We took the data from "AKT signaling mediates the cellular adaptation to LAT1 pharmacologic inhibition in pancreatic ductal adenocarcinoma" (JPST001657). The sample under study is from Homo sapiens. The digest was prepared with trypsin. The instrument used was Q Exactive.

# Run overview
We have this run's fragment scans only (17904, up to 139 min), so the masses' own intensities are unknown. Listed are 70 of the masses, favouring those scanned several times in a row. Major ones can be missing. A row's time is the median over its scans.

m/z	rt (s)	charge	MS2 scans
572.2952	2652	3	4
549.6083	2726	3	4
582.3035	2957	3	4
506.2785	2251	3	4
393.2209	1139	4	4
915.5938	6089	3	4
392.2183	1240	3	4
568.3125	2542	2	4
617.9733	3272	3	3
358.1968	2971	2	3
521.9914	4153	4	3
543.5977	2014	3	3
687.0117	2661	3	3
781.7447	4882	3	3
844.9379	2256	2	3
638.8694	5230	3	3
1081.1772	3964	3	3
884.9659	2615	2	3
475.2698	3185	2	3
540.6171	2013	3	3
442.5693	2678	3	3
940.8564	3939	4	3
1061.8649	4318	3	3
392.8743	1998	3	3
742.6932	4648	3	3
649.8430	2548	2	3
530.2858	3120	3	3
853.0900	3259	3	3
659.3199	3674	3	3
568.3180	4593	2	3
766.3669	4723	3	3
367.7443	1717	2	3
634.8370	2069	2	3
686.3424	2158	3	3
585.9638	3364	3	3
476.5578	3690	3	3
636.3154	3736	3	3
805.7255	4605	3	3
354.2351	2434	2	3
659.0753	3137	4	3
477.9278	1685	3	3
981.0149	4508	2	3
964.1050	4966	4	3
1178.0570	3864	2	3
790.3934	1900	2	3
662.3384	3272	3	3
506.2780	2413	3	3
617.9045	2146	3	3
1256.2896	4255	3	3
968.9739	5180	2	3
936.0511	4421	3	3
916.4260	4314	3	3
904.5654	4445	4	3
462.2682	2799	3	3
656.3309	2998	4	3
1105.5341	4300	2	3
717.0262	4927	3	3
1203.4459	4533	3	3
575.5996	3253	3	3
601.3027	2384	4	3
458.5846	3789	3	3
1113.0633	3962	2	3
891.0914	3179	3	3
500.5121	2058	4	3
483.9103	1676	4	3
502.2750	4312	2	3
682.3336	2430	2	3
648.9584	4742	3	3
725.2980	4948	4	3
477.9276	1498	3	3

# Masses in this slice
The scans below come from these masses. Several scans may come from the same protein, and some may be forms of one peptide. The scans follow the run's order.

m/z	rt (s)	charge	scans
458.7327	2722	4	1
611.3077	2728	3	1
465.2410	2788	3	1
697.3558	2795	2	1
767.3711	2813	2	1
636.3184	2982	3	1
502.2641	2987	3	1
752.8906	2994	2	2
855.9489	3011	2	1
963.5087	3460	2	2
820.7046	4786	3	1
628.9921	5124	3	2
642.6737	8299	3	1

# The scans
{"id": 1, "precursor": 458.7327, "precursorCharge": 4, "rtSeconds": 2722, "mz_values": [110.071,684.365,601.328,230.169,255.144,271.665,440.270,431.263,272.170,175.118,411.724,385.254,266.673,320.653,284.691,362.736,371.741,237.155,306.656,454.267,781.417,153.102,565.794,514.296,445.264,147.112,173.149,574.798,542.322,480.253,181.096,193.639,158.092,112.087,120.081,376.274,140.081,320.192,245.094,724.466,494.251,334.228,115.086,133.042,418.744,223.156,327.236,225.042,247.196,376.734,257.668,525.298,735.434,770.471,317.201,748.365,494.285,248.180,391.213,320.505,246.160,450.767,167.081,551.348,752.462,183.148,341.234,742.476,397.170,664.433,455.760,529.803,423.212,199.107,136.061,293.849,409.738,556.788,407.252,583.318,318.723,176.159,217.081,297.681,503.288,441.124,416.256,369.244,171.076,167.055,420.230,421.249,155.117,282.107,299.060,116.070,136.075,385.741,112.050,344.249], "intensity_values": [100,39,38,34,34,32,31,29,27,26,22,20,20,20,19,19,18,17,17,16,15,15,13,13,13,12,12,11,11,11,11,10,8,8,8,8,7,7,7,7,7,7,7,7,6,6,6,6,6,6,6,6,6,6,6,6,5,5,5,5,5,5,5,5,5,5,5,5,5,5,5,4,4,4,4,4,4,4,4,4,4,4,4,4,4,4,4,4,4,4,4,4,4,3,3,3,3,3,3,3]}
Suggested sequence: (tmt)-SRS(ph)PLHPM(ox)SEIPR
How sure: 0.98
Annotation:
110.071  imm(H)
684.365  y6-CH4SO
601.328  y5
230.169  whole tag
255.144  y2-NH3
271.665  b3-H3PO4^2
272.170  y2
175.118  y1
385.254  y3
320.653  b3^2
237.155  b2^2
781.417  y7-CH4SO
514.296  y4
445.264  b6-H3PO4^2
542.322  b3-H3PO4
158.092  y1-NH3
112.087  imm(R-NH3)
320.192  b4-H3PO4^2
494.251  b6^2
376.734  b5-H3PO4^2
317.201  b1
748.365  y6
391.213  y7-CH4SO^2
752.462  b5-H3PO4
423.212  y7^2
583.318  y5-H2O

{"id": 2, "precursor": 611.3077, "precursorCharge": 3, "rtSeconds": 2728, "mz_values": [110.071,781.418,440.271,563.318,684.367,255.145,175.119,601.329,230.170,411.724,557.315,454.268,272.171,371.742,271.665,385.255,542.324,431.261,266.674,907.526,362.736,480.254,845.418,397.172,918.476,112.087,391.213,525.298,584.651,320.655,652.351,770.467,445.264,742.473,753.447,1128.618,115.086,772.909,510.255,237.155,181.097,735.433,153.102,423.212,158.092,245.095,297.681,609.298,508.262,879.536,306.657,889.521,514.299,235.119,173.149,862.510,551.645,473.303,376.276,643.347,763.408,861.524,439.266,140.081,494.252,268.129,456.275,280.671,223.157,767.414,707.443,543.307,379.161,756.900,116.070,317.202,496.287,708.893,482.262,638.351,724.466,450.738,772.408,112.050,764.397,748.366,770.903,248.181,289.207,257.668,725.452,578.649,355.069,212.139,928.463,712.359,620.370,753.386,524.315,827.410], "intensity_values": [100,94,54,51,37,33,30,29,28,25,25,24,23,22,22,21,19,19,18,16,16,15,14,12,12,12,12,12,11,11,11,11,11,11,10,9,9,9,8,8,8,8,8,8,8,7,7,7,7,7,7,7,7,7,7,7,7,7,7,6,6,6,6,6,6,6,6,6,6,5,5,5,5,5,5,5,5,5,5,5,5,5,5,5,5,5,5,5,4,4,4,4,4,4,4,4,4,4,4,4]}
The same neutral mass as scan 1, at another charge and at about the same time. The peaks in common include that scan's b6^2, y1, y2, y3, y4, y5, y6 and y7^2.
Suggested sequence: (tmt)-SRS(ph)PLHPM(ox)SEIPR
How sure: 0.99
Annotation:
110.071  imm(H)
781.418  y7-CH4SO
684.367  y6-CH4SO
255.145  y2-NH3
175.119  y1
601.329  y5
230.170  whole tag
272.171  y2
271.665  b3-H3PO4^2
385.255  y3
542.324  b3-H3PO4
845.418  y7
918.476  y8-CH4SO
112.087  imm(R-NH3)
391.213  y7-CH4SO^2
320.655  b3^2
445.264  b6-H3PO4^2
1128.618  y10-CH4SO
237.155  b2^2
423.212  y7^2
158.092  y1-NH3
889.521  b6-H3PO4
514.299  y4
473.303  b2
494.252  b6^2
456.275  b2-NH3
317.202  b1
496.287  y4-H2O
748.366  y6
289.207  a1
578.649  parent-H3PO4^3
827.410  y7-H2O

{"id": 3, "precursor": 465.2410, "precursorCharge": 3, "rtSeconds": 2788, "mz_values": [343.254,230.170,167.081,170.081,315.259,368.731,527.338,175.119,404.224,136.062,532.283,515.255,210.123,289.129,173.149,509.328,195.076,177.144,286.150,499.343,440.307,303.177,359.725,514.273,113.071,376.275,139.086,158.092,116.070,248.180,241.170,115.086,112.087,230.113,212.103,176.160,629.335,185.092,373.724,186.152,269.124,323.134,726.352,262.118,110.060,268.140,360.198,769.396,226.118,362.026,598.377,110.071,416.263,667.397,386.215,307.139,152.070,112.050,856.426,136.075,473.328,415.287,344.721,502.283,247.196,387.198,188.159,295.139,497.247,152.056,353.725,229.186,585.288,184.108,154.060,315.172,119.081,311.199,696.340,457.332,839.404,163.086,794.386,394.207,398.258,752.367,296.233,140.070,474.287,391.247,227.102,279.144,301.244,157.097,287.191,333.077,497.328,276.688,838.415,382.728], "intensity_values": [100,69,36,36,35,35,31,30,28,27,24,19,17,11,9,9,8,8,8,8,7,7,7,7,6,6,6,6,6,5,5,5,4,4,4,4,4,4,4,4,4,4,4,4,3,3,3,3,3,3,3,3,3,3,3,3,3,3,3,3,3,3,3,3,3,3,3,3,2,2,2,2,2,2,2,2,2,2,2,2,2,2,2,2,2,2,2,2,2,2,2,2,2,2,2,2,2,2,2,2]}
Suggested sequence: (tmt)-IPSAS(ph)PQTQR
How sure: 0.99
Annotation:
343.254  b1
230.170  whole tag
167.081  int. PS-H2O
315.259  a1
527.338  b3
175.119  y1
404.224  y3
532.283  y4
515.255  y4-NH3
509.328  b3-H2O
286.150  y2-NH3
499.343  a3
440.307  b2
303.177  y2
514.273  y4-H2O
158.092  y1-NH3
112.087  imm(R-NH3)
230.113  int. QT
212.103  int. QT-H2O
629.335  y5
185.092  int. PS
769.396  y7-H3PO4
226.118  int. PQ
598.377  b4
667.397  b5-H3PO4
386.215  y3-H2O
856.426  y8-H3PO4
387.198  y3-NH3
315.172  y5^2
157.097  int. PS-CO

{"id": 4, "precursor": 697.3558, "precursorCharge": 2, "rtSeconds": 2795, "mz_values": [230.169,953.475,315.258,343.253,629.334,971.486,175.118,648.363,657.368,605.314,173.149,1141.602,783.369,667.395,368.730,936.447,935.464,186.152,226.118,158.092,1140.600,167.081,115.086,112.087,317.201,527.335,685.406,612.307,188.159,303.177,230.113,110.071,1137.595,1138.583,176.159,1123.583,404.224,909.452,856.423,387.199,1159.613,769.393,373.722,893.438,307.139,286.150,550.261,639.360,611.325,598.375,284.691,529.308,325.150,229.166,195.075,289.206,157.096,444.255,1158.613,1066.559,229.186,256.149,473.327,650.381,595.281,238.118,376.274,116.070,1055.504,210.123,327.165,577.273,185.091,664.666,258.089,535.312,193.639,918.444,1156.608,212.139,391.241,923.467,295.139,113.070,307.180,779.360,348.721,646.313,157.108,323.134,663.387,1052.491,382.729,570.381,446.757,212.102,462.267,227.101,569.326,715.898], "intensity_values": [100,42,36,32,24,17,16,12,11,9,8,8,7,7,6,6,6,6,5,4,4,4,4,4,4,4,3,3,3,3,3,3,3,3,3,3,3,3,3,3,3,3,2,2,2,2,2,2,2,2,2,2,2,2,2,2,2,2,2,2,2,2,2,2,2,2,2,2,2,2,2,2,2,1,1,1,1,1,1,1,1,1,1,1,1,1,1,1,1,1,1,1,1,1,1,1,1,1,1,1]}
Same neutral mass as scan 3, at another charge and at about the same time. The peaks in common include that scan's b1, b3, b4, y1, y2, y3 and y5.
Suggested sequence: (tmt)-IPSAS(ph)PQTQR
How sure: 0.99
Annotation:
230.169  whole tag
953.475  y9-H3PO4
315.258  a1
343.253  b1
629.334  y5
175.118  y1
648.363  parent-H3PO4^2
667.395  b5-H3PO4
158.092  y1-NH3
112.087  imm(R-NH3)
527.335  b3
612.307  y5-NH3
303.177  y2
404.224  y3
856.423  y8-H3PO4
387.199  y3-NH3
769.393  y7-H3PO4
286.150  y2-NH3
611.325  y5-H2O
598.375  b4
327.165  int. PQT
157.108  y1-H2O
570.381  a4

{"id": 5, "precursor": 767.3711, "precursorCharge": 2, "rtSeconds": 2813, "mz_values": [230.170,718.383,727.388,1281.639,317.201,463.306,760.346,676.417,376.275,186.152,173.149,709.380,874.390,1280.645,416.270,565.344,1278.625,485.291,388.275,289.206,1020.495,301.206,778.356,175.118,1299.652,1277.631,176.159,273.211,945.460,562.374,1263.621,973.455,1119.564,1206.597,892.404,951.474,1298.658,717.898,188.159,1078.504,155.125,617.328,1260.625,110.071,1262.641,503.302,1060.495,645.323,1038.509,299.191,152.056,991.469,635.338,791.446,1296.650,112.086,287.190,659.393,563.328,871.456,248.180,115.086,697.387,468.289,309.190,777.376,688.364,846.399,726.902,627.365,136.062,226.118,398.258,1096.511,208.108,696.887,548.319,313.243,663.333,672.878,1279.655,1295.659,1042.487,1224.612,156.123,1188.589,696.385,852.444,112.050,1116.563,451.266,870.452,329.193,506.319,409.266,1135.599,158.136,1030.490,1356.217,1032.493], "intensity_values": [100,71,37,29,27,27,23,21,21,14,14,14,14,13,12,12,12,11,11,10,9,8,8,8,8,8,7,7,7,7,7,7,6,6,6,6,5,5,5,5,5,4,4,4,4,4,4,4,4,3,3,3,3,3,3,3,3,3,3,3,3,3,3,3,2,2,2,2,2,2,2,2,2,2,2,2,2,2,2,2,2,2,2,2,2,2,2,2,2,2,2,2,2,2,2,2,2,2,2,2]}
Suggested sequence: (tmt)-SVS(ph)C(cam)DNVSK(tmt)
How sure: 0.99
Annotation:
230.170  whole tag
718.383  parent-H3PO4^2
317.201  b1
463.306  y2
760.346  b5-H3PO4
676.417  y4
376.275  y1
874.390  b6-H3PO4
416.270  b2
485.291  b3-H3PO4
388.275  a2
289.206  a1
1020.495  y7-H3PO4
562.374  y3
973.455  b7-H3PO4
1119.564  y8-H3PO4
951.474  y6
1060.495  b8-H3PO4
645.323  b4-H3PO4
791.446  y5
659.393  y4-NH3
398.258  b2-H2O

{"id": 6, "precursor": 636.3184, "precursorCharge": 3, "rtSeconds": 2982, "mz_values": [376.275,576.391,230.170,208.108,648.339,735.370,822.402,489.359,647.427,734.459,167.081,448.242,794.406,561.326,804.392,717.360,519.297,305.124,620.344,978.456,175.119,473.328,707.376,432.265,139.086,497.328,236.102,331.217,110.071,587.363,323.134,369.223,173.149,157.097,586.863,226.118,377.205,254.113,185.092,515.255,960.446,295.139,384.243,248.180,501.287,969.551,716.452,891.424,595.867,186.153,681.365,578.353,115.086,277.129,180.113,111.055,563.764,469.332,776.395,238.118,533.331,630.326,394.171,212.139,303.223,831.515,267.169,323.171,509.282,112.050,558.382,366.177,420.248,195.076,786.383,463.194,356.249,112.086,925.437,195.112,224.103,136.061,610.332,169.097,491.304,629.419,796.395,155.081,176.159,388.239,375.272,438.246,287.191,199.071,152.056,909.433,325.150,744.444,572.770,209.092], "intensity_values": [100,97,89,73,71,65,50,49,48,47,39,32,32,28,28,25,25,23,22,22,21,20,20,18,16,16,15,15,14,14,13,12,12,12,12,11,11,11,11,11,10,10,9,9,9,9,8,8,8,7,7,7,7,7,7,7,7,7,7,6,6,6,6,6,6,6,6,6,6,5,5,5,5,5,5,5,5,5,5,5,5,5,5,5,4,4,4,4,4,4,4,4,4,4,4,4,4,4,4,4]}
Suggested sequence: (tmt)-TTSESSSS(ph)PSASLK(tmt)
How sure: 0.95
Annotation:
376.275  y1
576.391  y3
230.170  whole tag
648.339  b4
735.370  b5
822.402  b6
489.359  y2
647.427  y4
734.459  y5
167.081  int. PS-H2O
794.406  a6
804.392  b6-H2O
717.360  b5-H2O
519.297  b3
620.344  a4
978.456  b8-H3PO4
707.376  a5
432.265  b2
331.217  b1
157.097  int. PS-CO
185.092  int. PS
501.287  b3-H2O
716.452  y5-H2O
891.424  b7-H2O
303.223  a1
831.515  y6
558.382  y3-H2O
491.304  a3
629.419  y4-H2O
909.433  b7

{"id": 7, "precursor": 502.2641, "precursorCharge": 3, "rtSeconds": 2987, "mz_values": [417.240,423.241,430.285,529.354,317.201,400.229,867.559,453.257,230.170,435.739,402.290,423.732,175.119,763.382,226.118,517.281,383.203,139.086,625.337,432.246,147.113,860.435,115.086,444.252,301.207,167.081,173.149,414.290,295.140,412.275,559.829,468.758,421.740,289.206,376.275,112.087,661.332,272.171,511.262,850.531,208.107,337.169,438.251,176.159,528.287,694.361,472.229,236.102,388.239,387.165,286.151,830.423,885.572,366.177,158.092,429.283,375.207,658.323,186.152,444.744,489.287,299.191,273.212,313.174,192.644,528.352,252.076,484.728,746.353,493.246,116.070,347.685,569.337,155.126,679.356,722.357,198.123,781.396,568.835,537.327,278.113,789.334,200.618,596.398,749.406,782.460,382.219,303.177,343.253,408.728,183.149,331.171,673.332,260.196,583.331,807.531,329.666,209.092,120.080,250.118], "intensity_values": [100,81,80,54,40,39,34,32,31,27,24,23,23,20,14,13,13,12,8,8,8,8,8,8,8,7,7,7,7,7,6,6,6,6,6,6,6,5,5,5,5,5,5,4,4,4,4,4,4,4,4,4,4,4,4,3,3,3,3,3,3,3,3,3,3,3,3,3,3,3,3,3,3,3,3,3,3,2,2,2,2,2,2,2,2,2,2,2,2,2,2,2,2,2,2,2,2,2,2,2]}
Suggested sequence: (tmt)-SIVPSS(ph)PQPQR
How sure: 0.98
Annotation:
430.285  b2
529.354  b3
317.201  b1
400.229  y3
230.170  whole tag
402.290  a2
175.119  y1
383.203  y3-NH3
625.337  y5
412.275  b2-H2O
289.206  a1
112.087  imm(R-NH3)
511.262  y4-NH3
528.287  y4
694.361  y6-H3PO4
286.151  y2-NH3
158.092  y1-NH3
313.174  y5^2
347.685  y6-H3PO4^2
781.396  y7-H3PO4
200.618  y3^2
782.460  b6-H3PO4
382.219  y3-H2O
303.177  y2

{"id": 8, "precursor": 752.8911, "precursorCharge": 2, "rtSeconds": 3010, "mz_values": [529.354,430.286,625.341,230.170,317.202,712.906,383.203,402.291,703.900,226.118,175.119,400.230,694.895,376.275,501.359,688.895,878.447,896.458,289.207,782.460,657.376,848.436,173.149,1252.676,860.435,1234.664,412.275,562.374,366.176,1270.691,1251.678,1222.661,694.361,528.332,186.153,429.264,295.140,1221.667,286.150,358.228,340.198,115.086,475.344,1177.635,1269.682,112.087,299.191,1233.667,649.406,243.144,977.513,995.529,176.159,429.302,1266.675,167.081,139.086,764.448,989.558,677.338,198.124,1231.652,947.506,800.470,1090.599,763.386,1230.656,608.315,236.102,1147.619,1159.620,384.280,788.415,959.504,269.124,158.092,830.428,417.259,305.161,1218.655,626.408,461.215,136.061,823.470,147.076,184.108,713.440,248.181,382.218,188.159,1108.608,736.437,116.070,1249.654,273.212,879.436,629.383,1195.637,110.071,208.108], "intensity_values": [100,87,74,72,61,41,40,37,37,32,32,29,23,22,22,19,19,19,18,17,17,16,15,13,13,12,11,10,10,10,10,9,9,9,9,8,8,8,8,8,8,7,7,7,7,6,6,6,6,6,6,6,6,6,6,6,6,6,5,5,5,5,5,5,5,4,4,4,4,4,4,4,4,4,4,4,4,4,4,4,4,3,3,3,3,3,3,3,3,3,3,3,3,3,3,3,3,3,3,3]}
Same neutral mass as scan 7, at another charge and at about the same time. The peaks in common include that scan's b1, b2, b3, y1, y3 and y5.
Suggested sequence: (tmt)-SIVPSS(ph)PQPQR
How sure: 0.99
Annotation:
529.354  b3
430.286  b2
625.341  y5
230.170  whole tag
317.202  b1
383.203  y3-NH3
402.291  a2
703.900  parent-H3PO4^2
226.118  int. PQ
175.119  y1
400.230  y3
501.359  a3
878.447  y8-H3PO4
289.207  a1
782.460  b6-H3PO4
412.275  b2-H2O
694.361  y6-H3PO4
286.150  y2-NH3
112.087  imm(R-NH3)
977.513  y9-H3PO4
198.124  int. PQ-CO
1090.599  y10-H3PO4
608.315  y5-NH3
158.092  y1-NH3
626.408  b4
713.440  b5
382.218  y3-H2O

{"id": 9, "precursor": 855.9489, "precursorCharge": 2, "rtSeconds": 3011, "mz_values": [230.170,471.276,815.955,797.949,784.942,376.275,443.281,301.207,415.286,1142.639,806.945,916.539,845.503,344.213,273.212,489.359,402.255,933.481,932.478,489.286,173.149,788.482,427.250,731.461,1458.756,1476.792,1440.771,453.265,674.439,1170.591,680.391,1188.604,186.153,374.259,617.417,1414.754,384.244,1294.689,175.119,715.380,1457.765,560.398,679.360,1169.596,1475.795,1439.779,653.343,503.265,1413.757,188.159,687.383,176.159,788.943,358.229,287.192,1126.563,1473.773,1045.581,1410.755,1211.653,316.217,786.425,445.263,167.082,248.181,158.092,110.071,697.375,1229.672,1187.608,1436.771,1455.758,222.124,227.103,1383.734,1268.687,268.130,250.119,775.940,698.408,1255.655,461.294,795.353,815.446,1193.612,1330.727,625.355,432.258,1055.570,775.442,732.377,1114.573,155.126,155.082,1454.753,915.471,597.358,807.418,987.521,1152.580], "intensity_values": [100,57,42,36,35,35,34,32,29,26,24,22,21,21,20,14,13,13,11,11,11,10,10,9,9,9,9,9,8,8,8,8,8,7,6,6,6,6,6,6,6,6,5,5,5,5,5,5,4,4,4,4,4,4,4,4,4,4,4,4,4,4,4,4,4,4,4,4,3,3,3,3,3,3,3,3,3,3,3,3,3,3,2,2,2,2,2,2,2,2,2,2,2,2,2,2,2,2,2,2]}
Suggested sequence: (tmt)-ATS(ph)PEAGGGGGALK(tmt)
How sure: 0.98
Annotation:
230.170  whole tag
471.276  b3-H3PO4
376.275  y1
301.207  b1
1142.639  y11
916.539  y9
845.503  y8
273.212  a1
489.359  y2
402.255  b2
788.482  y7
731.461  y6
674.439  y5
374.259  a2
617.417  y4
384.244  b2-H2O
560.398  y3
1045.581  y10
1211.653  y12-H3PO4
697.375  b5-H3PO4
795.353  b5

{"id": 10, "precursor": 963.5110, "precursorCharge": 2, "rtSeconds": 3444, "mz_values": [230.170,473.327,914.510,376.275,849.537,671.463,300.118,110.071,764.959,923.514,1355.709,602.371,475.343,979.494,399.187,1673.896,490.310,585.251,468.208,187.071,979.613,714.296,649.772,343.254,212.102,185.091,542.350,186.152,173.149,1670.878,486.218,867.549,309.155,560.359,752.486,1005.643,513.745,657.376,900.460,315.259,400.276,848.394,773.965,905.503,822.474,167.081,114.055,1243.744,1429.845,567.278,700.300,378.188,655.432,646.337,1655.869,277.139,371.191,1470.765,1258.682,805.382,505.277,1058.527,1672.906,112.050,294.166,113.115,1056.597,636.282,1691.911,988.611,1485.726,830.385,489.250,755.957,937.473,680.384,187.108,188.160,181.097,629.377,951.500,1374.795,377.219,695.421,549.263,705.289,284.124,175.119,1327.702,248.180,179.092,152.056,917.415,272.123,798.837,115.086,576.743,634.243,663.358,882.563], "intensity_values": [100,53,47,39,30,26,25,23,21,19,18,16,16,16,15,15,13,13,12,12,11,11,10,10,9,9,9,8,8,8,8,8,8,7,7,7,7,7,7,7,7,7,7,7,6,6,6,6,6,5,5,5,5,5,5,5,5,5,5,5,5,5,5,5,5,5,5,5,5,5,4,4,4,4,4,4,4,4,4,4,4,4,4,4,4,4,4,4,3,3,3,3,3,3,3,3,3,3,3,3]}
Suggested sequence: (ac)-AADVSVTHRPPLS(ph)PK(tmt)
How sure: 0.99
Annotation:
230.170  whole tag
473.327  y2
914.510  parent-H3PO4^2
376.275  y1
849.537  y6-H3PO4
300.118  b3
110.071  imm(H)
764.959  y12-H3PO4^2
1355.709  b13-H3PO4
979.494  b9
399.187  b4
468.208  b5-H2O
187.071  int. AD
185.091  b2
542.350  y3-H3PO4
486.218  b5
752.486  y5-H3PO4
1005.643  y7-H3PO4
822.474  y13-H3PO4^2
167.081  b2-H2O
114.055  b1
1243.744  y9-H3PO4
1429.845  y11-H3PO4
567.278  b6-H2O
655.432  y4-H3PO4
371.191  a4
805.382  b8-H2O
1058.527  b10-H2O
294.166  int. HR
187.108  int. VS
951.500  a9
272.123  a3

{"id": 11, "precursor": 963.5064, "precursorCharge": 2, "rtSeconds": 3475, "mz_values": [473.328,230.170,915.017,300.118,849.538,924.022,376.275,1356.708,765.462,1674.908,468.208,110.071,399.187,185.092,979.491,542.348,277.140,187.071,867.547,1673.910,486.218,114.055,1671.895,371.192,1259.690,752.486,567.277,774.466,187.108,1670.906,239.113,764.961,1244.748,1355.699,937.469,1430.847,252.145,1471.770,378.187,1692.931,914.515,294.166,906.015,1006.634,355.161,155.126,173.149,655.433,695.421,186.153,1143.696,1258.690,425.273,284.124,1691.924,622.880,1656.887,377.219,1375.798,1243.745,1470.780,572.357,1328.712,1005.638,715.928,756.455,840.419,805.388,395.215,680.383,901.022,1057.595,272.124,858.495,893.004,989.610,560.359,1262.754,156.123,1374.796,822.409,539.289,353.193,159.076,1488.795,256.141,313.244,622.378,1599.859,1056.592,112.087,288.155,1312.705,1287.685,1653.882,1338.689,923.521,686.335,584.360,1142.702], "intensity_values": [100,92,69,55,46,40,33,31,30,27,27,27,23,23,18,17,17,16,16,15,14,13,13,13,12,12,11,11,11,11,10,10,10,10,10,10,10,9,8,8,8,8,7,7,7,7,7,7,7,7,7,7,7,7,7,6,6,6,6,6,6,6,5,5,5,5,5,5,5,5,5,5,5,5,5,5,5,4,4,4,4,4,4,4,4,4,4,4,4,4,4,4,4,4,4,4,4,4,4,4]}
The same precursor as scan 10. Shared peaks include scan 10's b1, b2, b3, b4, b5, b9, y1 and y2.
Suggested sequence: (ac)-AADVSVTHRPPLS(ph)PK(tmt)
How sure: 0.99
Annotation:
473.328  y2
230.170  whole tag
300.118  b3
849.538  y6-H3PO4
376.275  y1
468.208  b5-H2O
110.071  imm(H)
399.187  b4
185.092  b2
979.491  b9
542.348  y3-H3PO4
486.218  b5
114.055  b1
371.192  a4
752.486  y5-H3PO4
567.277  b6-H2O
764.961  y12-H3PO4^2
1355.699  b13-H3PO4
914.515  parent-H3PO4^2
655.433  y4-H3PO4
622.880  y9-H3PO4^2 M+1
1243.745  y9-H3PO4
1005.638  y7-H3PO4
805.388  b8-H2O
395.215  int. THR
272.124  a3
622.378  y9-H3PO4^2
112.087  imm(R-NH3)
288.155  int. SVT
686.335  b7
1142.702  y8-H3PO4

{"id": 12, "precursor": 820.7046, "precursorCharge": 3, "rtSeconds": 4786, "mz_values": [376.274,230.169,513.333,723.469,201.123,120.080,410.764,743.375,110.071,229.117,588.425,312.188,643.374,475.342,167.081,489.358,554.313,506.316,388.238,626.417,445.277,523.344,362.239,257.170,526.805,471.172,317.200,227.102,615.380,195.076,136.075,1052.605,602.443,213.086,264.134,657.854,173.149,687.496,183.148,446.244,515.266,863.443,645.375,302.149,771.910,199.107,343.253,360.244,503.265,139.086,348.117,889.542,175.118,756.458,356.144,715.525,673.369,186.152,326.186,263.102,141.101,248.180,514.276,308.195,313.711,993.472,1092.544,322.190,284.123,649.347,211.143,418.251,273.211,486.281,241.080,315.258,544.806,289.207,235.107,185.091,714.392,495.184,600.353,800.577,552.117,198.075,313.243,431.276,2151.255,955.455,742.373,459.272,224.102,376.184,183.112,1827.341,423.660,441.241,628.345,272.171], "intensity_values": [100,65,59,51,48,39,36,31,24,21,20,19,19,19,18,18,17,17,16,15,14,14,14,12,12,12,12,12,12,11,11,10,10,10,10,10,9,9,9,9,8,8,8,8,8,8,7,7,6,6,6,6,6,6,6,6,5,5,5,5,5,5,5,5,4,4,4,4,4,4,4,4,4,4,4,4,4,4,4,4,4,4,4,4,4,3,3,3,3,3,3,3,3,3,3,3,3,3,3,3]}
Suggested sequence: unassigned

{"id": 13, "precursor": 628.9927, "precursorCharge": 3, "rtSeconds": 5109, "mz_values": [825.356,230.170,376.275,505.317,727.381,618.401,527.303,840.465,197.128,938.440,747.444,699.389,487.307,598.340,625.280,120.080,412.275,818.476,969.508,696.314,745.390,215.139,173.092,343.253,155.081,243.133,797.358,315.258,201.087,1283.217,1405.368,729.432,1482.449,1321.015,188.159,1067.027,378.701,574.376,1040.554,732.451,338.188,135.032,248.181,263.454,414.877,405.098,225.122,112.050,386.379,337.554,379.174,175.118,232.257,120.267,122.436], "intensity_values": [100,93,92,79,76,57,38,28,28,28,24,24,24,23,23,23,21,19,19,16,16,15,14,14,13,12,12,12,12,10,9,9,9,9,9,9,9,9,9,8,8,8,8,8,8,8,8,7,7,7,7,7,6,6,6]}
Suggested sequence: (tmt)-IS(ph)DAELEAELEK(tmt)
How sure: 0.99
Annotation:
825.356  b5
230.170  whole tag
376.275  y1
505.317  y2
727.381  b5-H3PO4
618.401  y3
527.303  b3-H3PO4
840.465  b6-H3PO4
938.440  b6
747.444  y4
487.307  y2-H2O
598.340  b4-H3PO4
625.280  b3
412.275  b2-H3PO4
818.476  y5
969.508  b7-H3PO4
696.314  b4
215.139  int. EL-CO
173.092  int. AE-CO
343.253  b1
243.133  int. EL
797.358  a5
315.258  a1
201.087  int. AE
729.432  y4-H2O
225.122  int. EL-H2O

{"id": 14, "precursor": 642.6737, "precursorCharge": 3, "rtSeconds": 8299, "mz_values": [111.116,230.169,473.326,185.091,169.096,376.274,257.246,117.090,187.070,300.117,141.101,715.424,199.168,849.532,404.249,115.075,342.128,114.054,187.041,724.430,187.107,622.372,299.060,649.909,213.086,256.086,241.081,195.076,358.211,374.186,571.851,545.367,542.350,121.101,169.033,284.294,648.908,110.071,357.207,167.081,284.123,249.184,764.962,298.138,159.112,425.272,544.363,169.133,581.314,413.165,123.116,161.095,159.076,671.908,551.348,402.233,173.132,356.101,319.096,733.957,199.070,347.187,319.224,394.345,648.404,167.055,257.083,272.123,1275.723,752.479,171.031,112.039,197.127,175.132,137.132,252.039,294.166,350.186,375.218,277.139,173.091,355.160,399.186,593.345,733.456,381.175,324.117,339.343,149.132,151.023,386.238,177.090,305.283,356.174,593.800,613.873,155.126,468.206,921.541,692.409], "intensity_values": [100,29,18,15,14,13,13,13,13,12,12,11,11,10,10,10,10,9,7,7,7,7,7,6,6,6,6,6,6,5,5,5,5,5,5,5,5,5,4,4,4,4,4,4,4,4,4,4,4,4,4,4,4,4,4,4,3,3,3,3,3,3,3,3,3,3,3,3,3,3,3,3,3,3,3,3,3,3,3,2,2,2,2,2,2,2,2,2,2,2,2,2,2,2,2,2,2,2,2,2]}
The same neutral mass as scan 11, in a different charge state, but 80 min later. Recurring here: scan 11's b1, b2, b3, b4, y1 and y2.
Suggested sequence: (ac)-AADVSVTHRPPLS(ph)PK(tmt)
How sure: 0.99
Annotation:
230.169  whole tag
473.326  y2
185.091  b2
376.274  y1
300.117  b3
715.424  y11-H3PO4^2
849.532  y6-H3PO4
114.054  b1
622.372  y9-H3PO4^2
571.851  y8-H3PO4^2
542.350  y3-H3PO4
110.071  imm(H)
167.081  b2-H2O
764.962  y12-H3PO4^2
425.272  y6-H3PO4^2
671.908  y10-H3PO4^2
272.123  a3
752.479  y5-H3PO4
399.186  b4
381.175  b4-H2O
468.206  b5-H2O

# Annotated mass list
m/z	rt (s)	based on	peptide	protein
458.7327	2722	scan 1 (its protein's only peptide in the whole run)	(tmt)-SRS(ph)PLHPM(ox)SEIPR	RLIM (rests on one peptide)
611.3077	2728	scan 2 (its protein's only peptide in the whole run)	(tmt)-SRS(ph)PLHPM(ox)SEIPR	RLIM (rests on one peptide)
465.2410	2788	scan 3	(tmt)-IPSAS(ph)PQTQR	MAP3K1
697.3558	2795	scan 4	(tmt)-IPSAS(ph)PQTQR	MAP3K1
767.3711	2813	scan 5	(tmt)-SVS(ph)C(cam)DNVSK(tmt)	INTS12
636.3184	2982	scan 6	(tmt)-TTSESSSS(ph)PSASLK(tmt)	INTS12
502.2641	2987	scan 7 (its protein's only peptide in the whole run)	(tmt)-SIVPSS(ph)PQPQR	STIM2 (rests on one peptide)
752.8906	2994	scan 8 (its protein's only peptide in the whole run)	(tmt)-SIVPSS(ph)PQPQR	STIM2 (rests on one peptide)
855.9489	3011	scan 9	(tmt)-ATS(ph)PEAGGGGGALK(tmt)	MAP3K1
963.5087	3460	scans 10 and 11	(ac)-AADVSVTHRPPLS(ph)PK(tmt)	RAVER1 (or a close relative)
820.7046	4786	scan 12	no label	-
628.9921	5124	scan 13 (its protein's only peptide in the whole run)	(tmt)-IS(ph)DAELEAELEK(tmt)	CHMP7 (rests on one peptide)
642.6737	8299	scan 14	(ac)-AADVSVTHRPPLS(ph)PK(tmt)	RAVER1 (or a close relative)

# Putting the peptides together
- Scans 3, 4 and 9: 2 peptides of Mitogen-activated protein kinase kinase kinase 1 (MAP3K1, Q13233). These scans cover residues 19-32 and 1014-1023 of its 1512 residues.
- Scans 5 and 6: 2 peptides of Integrator complex subunit 12 (INTS12, Q96CB8). These scans cover residues 376-384 and 420-433 of its 462 residues.